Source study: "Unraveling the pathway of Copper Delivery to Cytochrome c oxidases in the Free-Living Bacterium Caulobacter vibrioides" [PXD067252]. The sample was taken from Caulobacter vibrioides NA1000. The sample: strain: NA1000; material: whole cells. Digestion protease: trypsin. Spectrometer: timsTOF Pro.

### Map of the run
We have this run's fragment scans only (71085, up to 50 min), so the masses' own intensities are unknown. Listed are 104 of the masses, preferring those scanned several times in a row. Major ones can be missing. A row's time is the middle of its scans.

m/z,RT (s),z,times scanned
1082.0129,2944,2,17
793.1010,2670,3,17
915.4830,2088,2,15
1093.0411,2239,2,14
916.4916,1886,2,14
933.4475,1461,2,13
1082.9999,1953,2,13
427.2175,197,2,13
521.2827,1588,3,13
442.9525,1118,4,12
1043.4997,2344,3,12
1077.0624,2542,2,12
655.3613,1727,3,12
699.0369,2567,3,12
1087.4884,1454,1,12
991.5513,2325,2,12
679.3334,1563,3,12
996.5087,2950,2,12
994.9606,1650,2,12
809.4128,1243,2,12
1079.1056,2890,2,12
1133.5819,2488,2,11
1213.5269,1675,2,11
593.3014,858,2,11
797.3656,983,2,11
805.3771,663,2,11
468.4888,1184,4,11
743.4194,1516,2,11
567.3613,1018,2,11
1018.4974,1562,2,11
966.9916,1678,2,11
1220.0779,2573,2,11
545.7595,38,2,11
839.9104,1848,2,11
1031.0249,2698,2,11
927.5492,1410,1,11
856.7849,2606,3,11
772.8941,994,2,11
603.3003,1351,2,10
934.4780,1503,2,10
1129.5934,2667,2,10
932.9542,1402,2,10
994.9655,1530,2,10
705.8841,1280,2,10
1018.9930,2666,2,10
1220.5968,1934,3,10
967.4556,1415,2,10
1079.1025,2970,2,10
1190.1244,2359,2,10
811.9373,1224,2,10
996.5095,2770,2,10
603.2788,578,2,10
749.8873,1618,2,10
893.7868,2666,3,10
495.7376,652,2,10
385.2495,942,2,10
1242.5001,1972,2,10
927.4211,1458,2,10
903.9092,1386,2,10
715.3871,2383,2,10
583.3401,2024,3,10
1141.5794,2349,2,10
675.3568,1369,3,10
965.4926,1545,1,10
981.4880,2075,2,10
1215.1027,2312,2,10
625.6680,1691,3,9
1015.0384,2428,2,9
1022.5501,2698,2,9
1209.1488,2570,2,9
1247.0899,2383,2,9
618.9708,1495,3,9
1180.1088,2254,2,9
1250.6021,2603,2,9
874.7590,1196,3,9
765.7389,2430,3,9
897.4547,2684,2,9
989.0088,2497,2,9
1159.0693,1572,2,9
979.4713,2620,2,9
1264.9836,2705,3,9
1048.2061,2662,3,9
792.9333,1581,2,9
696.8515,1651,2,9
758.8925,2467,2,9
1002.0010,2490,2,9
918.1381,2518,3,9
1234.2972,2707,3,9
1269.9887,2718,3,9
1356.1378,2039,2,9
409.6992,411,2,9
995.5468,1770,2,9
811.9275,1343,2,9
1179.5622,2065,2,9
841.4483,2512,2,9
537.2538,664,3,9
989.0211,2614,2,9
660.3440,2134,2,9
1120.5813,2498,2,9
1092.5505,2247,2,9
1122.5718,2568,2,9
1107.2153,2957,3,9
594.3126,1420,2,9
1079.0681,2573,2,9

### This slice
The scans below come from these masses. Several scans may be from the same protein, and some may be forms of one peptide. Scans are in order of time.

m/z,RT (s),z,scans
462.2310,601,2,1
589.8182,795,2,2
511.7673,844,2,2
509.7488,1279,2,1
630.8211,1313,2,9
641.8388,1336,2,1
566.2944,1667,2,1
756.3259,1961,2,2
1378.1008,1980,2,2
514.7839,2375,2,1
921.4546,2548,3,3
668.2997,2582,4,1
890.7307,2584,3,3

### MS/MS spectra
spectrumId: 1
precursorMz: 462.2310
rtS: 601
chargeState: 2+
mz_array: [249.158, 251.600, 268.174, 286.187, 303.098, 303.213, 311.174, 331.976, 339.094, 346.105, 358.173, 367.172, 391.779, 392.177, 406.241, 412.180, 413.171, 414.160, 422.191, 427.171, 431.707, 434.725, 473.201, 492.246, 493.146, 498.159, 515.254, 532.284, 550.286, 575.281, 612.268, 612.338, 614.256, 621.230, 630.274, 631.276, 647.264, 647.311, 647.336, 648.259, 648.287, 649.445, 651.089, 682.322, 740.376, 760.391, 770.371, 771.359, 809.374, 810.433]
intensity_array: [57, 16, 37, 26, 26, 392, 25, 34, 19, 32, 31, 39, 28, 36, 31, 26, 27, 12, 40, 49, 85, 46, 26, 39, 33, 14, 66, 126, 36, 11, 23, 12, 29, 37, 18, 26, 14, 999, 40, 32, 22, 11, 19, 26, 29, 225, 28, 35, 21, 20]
Proposed peptide: YIDNDKR
Chance of being right: 95%
Fragment annotation: y2 +KR (303.21), y4 +ND (532.28), y5 +D (647.31), y6 +I (760.39), b3 +YID (392.18), y2-NH3 (286.19), y4-NH3 (515.25), y5-NH3 (630.27), a2 (249.16), int. NDK (358.17)

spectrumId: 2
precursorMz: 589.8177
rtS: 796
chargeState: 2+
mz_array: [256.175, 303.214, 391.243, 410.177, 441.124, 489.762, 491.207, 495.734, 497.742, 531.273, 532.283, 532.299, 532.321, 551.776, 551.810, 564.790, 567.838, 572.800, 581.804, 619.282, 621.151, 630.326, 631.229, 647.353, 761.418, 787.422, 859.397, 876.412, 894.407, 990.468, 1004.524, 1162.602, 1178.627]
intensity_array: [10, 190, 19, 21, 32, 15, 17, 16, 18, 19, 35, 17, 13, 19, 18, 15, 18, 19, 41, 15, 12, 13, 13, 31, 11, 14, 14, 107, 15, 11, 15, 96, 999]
Relative to scan 1, this peptide measures about 255.17 Da heavier. The peaks in common include scan 1's y2 and y4. Shifted by that mass: that scan's b3 to 647.35 (b5 here).
Proposed peptide: RVYIDNDKR
Chance of being right: 99%
Fragment annotation: y2 +KR (303.21), y4 +ND (532.28), b2 +RV (256.18), b4 +YI (532.32), b5 +D (647.35), b7 +ND (876.41), b8 +K (1004.52), b5-NH3 (630.33), b7-NH3 (859.40), a3 (391.24), prec (1178.63)

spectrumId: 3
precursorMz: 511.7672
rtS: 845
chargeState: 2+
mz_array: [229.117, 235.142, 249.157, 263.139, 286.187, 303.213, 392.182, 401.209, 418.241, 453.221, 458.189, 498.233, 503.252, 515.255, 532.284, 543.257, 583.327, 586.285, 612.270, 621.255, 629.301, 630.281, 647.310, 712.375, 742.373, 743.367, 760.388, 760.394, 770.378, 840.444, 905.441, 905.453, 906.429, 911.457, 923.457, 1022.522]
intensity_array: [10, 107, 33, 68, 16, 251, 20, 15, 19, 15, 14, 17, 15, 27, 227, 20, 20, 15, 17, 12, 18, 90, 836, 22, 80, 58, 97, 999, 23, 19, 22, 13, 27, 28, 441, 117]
Against scan 1, the neutral mass is about 99.07 Da heavier. The peaks in common include that scan's y2, y4, y5 and y6.
Proposed peptide: VYIDNDKR
Chance of being right: 99%
Fragment annotation: y2 +KR (303.21), y3 +D (418.24), y4 +N (532.28), y5 +D (647.31), y6 +I (760.39), y7 +Y (923.46), b2 +VY (263.14), y2-NH3 (286.19), y3-NH3 (401.21), y4-NH3 (515.26), y5-H2O (629.30), y5-NH3 (630.28), y6-NH3 (743.37), y7-H2O (905.45), y7-NH3 (906.43), a2 (235.14), prec-NH3(2+) (503.25), prec (1022.52), int. ID (229.12), int. YID (392.18), int. IDND (458.19)

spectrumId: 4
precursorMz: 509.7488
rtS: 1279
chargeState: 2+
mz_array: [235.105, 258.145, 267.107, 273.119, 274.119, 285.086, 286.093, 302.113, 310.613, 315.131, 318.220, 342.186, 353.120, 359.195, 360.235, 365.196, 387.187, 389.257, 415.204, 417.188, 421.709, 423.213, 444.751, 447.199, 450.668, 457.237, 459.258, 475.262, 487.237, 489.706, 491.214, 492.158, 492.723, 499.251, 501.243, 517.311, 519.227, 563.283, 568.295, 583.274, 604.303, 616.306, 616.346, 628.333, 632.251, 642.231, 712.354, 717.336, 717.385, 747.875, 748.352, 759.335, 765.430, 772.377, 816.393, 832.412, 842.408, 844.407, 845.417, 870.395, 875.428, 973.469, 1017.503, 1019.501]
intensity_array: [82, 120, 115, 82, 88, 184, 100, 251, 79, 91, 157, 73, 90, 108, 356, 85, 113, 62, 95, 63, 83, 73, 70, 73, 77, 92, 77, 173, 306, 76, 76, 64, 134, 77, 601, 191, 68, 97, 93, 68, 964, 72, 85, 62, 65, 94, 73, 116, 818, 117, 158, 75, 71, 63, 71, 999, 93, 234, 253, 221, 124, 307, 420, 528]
Proposed peptide: WDIEDGKR
Chance of being right: 99%
Fragment annotation: y3 +GKR (360.24), y4 +D (475.26), y5 +E (604.30), y6 +I (717.39), y6(2+) (359.20), y7 +D (832.41), b2 +WD (302.11), a2 (274.12), prec-NH3(2+) (501.24)

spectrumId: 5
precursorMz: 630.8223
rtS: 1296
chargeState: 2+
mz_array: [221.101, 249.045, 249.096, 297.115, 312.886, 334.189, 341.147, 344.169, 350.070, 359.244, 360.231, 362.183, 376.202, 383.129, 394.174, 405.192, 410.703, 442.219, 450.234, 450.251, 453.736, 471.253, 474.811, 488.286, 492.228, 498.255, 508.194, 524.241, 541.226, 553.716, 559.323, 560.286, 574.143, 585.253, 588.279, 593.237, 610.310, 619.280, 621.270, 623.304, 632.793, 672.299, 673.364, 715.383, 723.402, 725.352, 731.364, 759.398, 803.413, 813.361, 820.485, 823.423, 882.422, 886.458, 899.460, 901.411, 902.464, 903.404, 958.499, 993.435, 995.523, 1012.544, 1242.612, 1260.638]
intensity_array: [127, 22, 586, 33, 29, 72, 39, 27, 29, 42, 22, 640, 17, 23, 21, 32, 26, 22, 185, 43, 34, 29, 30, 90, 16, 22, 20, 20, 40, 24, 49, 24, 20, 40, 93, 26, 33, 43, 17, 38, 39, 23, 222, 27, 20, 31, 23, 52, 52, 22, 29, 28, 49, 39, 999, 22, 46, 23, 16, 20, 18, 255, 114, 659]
Proposed peptide: [-18.0106]-EHLPENAEIAR
Chance of being right: 70%
Next best: something else (confidence 30%)
Fragment annotation: y3 +IAR (359.24), y4 +E (488.29), y5 +A (559.32), y6 +N (673.36), y8 +PE (899.46), y8(2+) (450.23), y9 +L (1012.54), b2 +[-18.0106]-EH (249.10), b3 +L (362.18), b5 +PE (588.28), y4-NH3 (471.25), y9-NH3 (995.52), b3-H2O (344.17), a2 (221.10), a3 (334.19), a5 (560.29), prec (1260.64), int. PEN (341.15), int. PENAE (541.23)

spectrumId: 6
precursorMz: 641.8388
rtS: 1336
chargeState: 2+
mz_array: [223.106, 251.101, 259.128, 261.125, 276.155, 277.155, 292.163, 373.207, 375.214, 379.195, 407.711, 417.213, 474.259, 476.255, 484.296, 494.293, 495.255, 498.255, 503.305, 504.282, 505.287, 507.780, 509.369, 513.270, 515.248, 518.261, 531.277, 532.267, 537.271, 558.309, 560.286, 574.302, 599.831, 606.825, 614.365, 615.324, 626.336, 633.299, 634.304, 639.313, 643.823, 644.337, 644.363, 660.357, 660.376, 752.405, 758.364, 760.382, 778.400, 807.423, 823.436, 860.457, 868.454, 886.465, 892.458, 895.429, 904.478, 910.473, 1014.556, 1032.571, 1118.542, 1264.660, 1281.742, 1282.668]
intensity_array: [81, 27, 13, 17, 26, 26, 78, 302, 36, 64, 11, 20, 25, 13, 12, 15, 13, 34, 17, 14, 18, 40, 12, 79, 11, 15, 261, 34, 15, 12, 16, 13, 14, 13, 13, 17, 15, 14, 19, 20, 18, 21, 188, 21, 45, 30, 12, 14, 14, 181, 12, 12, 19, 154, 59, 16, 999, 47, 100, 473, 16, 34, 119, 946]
Proposed peptide: SYKPYLGTPEK
Chance of being right: 99%
Fragment annotation: y2 +EK (276.16), y3 +P (373.21), y4 +T (474.26), y5 +G (531.28), y6 +L (644.36), y7 +Y (807.42), y8 +P (904.48), y9 +K (1032.57), b2 +SY (251.10), b3 +K (379.20), b4 +P (476.26), b5 +Y (639.31), b6 +L (752.41), b8 +GT (910.47), y2-NH3 (259.13), y5-H2O (513.27), y8-H2O (886.47), y9-H2O (1014.56), y9-H2O(2+) (507.78), b8-H2O (892.46), b9-H2O(2+) (495.26), b10-H2O (1118.54), a2 (223.11), prec (1282.67), int. PY (261.13), int. YL (277.16), int. YK (292.16)

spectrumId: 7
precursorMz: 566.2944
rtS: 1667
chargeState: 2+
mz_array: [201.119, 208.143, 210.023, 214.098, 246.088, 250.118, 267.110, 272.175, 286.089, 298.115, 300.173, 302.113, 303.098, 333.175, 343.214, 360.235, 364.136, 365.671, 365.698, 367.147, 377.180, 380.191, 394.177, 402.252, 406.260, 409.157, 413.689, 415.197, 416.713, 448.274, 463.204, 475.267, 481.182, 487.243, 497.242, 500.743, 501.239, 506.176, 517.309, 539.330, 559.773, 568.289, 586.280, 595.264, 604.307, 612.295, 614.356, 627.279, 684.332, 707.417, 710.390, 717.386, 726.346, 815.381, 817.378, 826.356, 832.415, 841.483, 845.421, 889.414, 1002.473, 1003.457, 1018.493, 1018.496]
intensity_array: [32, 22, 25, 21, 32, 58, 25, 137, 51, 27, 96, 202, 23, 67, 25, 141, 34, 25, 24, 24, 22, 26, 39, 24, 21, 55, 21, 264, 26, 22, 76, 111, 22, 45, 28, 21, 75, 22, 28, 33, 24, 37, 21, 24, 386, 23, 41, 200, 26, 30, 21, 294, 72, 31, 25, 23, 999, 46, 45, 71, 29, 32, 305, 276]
Against scan 4, the neutral mass is about 113.09 Da heavier. Recurring here: that scan's y3, y4, y5, y6 and y7. Shifted by that mass: that scan's b2 to 415.20 (b3 here).
Proposed peptide: LWDIEDGKR
Chance of being right: 99%
Fragment annotation: y3 +GKR (360.24), y4 +D (475.27), y5 +E (604.31), y6 +I (717.39), y7 +D (832.42), y7(2+) (416.71), y8 +W (1018.50), b2 +LW (300.17), b3 +D (415.20), y3-NH3 (343.21), y7-NH3 (815.38), y8-H2O(2+) (500.74), y8-NH3(2+) (501.24), a2 (272.18), int. WD (302.11)

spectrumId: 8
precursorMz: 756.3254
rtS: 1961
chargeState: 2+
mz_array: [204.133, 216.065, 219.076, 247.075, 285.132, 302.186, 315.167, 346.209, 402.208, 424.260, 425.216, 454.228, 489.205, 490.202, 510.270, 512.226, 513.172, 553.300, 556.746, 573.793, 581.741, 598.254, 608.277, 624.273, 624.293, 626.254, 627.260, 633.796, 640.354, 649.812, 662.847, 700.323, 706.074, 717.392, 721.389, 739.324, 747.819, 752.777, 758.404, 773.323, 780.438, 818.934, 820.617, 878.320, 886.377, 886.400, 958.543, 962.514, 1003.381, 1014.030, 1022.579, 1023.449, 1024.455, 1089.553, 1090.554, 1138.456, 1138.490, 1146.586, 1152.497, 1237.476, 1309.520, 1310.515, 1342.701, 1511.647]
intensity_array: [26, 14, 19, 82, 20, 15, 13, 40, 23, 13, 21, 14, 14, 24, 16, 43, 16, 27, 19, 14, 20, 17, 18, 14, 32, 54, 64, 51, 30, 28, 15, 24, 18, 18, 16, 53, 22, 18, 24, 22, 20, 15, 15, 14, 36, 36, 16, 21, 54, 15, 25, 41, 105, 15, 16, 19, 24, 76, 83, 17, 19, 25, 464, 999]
Proposed peptide: DMIEHFDDYAAGK
Chance of being right: 99%
Fragment annotation: y2 +GK (204.13), y4 +AA (346.21), y6 +DY (624.29), y7 +D (739.32), y8 +F (886.40), y9 +H (1023.45), y9(2+) (512.23), y10 +E (1152.50), b2 +DM (247.08), b4 +IE (489.21), b5 +H (626.25), b6 +F (773.32), b8 +DD (1003.38), b10 +YA (1237.48), a2 (219.08), prec-NH3(2+) (747.82), prec (1511.65)

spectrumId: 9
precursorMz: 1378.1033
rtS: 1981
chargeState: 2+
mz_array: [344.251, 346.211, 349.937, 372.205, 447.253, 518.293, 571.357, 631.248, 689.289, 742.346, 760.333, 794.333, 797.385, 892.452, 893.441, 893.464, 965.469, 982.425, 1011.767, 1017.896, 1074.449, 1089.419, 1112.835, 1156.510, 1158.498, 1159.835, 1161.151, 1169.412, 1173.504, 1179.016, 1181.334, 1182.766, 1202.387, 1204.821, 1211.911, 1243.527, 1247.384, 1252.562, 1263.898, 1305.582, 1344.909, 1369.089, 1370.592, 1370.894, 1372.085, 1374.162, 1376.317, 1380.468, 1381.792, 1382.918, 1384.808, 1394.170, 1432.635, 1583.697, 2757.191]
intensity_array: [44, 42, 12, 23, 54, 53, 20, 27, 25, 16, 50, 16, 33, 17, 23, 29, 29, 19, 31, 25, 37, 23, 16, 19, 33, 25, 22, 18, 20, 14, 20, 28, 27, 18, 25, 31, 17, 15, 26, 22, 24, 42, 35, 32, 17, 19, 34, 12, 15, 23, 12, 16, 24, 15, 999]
Proposed peptide: SLAEC[+57.0215]QAANEVSDEQC[+57.0215]ATSWATAQK
Chance of being right: 90%
Fragment annotation: y3 +AQK (346.21), y4 +T (447.25), y5 +A (518.29), y8 +TSW (892.45), b6 (689.29), b7 +A (760.33), b10 +ANE (1074.45), b11 +V (1173.50), b11-NH3 (1156.51), b12-NH3 (1243.53), prec-H2O(2+) (1369.09)

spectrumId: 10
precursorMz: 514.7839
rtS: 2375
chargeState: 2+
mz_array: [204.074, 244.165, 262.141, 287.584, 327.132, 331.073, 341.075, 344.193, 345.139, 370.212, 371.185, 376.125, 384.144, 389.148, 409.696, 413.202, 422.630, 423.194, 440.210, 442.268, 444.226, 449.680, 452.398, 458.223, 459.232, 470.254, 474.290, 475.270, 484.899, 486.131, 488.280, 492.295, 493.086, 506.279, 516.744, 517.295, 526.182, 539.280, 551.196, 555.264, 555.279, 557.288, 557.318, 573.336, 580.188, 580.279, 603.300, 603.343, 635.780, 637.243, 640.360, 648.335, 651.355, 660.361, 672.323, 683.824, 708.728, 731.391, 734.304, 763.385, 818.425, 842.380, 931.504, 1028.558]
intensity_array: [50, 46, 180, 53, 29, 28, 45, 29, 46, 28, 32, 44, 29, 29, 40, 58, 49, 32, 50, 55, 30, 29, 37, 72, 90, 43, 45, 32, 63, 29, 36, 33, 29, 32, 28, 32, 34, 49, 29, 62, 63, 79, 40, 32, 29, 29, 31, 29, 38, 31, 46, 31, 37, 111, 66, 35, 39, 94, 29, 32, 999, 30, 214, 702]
Proposed peptide: PISAGELVDK
Chance of being right: 99%
Fragment annotation: y2 +DK (262.14), y4 +LV (474.29), y5 +E (603.34), y6 +G (660.36), y7 +A (731.39), y8 +S (818.43), y9 +I (931.50), b6 (555.28), prec-NH3(2+) (506.28), prec (1028.56), int. SAGE (345.14)

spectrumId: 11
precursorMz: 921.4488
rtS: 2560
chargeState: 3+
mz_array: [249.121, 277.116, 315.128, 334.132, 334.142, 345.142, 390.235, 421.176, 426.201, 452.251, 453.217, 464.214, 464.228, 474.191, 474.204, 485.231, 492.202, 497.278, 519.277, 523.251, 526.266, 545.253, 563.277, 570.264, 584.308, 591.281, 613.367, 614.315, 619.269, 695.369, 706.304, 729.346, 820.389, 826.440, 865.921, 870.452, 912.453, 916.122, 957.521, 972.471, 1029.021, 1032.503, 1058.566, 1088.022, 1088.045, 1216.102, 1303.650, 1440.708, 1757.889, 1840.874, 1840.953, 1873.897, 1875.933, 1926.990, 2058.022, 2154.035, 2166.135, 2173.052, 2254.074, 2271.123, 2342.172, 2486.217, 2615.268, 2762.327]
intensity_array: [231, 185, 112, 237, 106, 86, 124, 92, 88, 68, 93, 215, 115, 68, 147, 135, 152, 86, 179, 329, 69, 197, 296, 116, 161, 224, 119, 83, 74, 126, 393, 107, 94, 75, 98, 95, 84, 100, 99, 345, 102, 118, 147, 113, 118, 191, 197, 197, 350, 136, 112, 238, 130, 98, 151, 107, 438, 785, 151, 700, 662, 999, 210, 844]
Proposed peptide: FEGSAVDLADGFIHLSAGEQAQETAAK
Chance of being right: 99%
Fragment annotation: y4 (390.24), y5 +E (519.28), y10 (1032.50), y13 +LSA (1303.65), y14 +H (1440.71), y17 +GFI (1757.89), y19(2+) +AD (972.47), y20(2+) +L (1029.02), y22 +VD (2271.12), y23 +A (2342.17), y25 +GS (2486.22), y26 +E (2615.27), b2 +FE (277.12), b3 +G (334.14), b4 +S (421.18), b5 +A (492.20), b6 +V (591.28), b7 +D (706.30), b17(2+) (865.92), y17-H2O(2+) (870.45), y21-H2O (2154.04), y22-NH3 (2254.07), b5-H2O (474.20), a2 (249.12), a5 (464.21), prec (2762.33), int. EGSA (345.14)
Another precursor seems to contribute: ADQLGVSITAWSPLAQGK [z=2] - b3 (315.13), b6 (584.31), y6 (613.37), y9 (957.52), y10 (1058.57)

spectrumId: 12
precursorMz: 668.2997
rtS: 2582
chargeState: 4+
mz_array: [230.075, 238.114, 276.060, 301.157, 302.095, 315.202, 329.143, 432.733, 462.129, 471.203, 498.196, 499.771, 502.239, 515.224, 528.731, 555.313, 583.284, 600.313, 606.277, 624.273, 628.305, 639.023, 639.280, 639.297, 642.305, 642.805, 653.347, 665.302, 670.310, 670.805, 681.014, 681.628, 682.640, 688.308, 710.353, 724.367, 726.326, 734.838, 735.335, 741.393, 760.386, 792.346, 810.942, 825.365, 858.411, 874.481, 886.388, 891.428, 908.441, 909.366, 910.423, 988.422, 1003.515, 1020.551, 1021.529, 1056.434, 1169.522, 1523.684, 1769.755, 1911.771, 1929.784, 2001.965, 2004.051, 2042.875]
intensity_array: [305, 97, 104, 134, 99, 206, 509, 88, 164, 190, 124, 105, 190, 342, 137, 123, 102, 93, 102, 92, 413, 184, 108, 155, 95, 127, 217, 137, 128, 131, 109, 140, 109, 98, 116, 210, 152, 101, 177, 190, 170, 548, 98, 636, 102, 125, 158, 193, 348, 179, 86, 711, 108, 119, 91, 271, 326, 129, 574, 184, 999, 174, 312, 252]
Proposed peptide: DNVWLIC[+57.0215]DADEGLLFDEDHEHK
Chance of being right: 99%
Fragment annotation: y5 (665.30), y7 +DE (909.37), y8 +F (1056.43), y8(2+) (528.73), y9 +L (1169.52), y11(2+) +GL (670.31), y12(2+) +E (734.84), y13(2+) +D (792.35), y15 +DA (1769.76), y16 +C[+57.0215] (1929.78), y17 +I (2042.88), y17(3+) (681.63), b2 +DN (230.08), b3 +V (329.14), b4 +W (515.22), b5 +L (628.31), b6 +I (741.39), y12-NH3(2+) (726.33), y16-H2O (1911.77), b4-NH3 (498.20), b6-NH3 (724.37), a3 (301.16), a5 (600.31), int. DAD (302.10), int. C[+57.0215]DAD (462.13), y12(2+) M+1 (735.34)

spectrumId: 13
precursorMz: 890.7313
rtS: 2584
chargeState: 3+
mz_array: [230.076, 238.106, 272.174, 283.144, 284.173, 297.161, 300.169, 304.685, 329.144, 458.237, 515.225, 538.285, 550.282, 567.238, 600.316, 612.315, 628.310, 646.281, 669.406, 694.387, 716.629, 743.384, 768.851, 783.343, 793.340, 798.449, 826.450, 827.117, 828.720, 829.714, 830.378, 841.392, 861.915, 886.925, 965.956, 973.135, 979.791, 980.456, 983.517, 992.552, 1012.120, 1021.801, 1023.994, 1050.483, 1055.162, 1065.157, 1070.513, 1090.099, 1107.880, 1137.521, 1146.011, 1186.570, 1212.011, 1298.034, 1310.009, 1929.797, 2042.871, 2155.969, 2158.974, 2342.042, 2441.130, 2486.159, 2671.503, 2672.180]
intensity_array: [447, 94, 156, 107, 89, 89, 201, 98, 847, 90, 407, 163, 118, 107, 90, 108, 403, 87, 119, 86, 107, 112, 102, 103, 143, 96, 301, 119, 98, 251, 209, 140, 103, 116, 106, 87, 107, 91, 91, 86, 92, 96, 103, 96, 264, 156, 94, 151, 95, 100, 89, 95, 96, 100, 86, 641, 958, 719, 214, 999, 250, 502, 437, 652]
Same neutral mass as scan 12, at another charge and at about the same time. Shared peaks include scan 12's b2, b3, b4, b5, y16 and y17.
Proposed peptide: DNVWLIC[+57.0215]DADEGLLFDEDHEHK
Chance of being right: 90%
Fragment annotation: y2 +HK (284.17), y4 +HE (550.28), y16 (1929.80), y17 +I (2042.87), y18 +L (2155.97), y19 +W (2342.04), y20 +V (2441.13), b2 +DN (230.08), b3 +V (329.14), b4 +W (515.23), b5 +L (628.31), y13-H2O(2+) (783.34), a5 (600.32), int. WL (300.17)

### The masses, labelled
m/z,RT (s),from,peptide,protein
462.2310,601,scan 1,YIDNDKR,Uncharacterized protein (A0A0H3C938)
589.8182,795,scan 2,RVYIDNDKR,Uncharacterized protein (A0A0H3C938)
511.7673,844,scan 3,VYIDNDKR,Uncharacterized protein (A0A0H3C938)
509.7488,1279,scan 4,WDIEDGKR,Uncharacterized protein (A0A0H3C938)
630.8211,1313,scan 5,[-18.0106]-EHLPENAEIAR (uncertain),"Uncharacterized protein (A0A0H3C938), if the peptide is right"
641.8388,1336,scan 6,SYKPYLGTPEK,Uncharacterized protein (A0A0H3C938)
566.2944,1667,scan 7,LWDIEDGKR,Uncharacterized protein (A0A0H3C938)
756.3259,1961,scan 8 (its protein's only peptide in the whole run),DMIEHFDDYAAGK,Uncharacterized protein (A0A0H3CDM1) (rests on one peptide)
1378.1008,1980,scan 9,SLAEC[+57.0215]QAANEVSDEQC[+57.0215]ATSWATAQK,Conserved hypothetical membrane protein (A0A0H3CAP1)
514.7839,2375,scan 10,PISAGELVDK,Uncharacterized protein (A0A0H3C938)
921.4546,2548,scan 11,FEGSAVDLADGFIHLSAGEQAQETAAK,Conserved hypothetical cytosolic protein (A0A0H3C640)
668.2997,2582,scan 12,DNVWLIC[+57.0215]DADEGLLFDEDHEHK,CCNA_03506
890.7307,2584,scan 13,DNVWLIC[+57.0215]DADEGLLFDEDHEHK,CCNA_03506

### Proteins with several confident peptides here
- Scans 1, 2, 3, 4, 6, 7 and 10: 7 peptides of Uncharacterized protein (CCNA_01929, A0A0H3C938). These scans cover residues 6-15, 70-78, 96-104 and 124-134 of its 134 residues. Scan 5 may belong here too.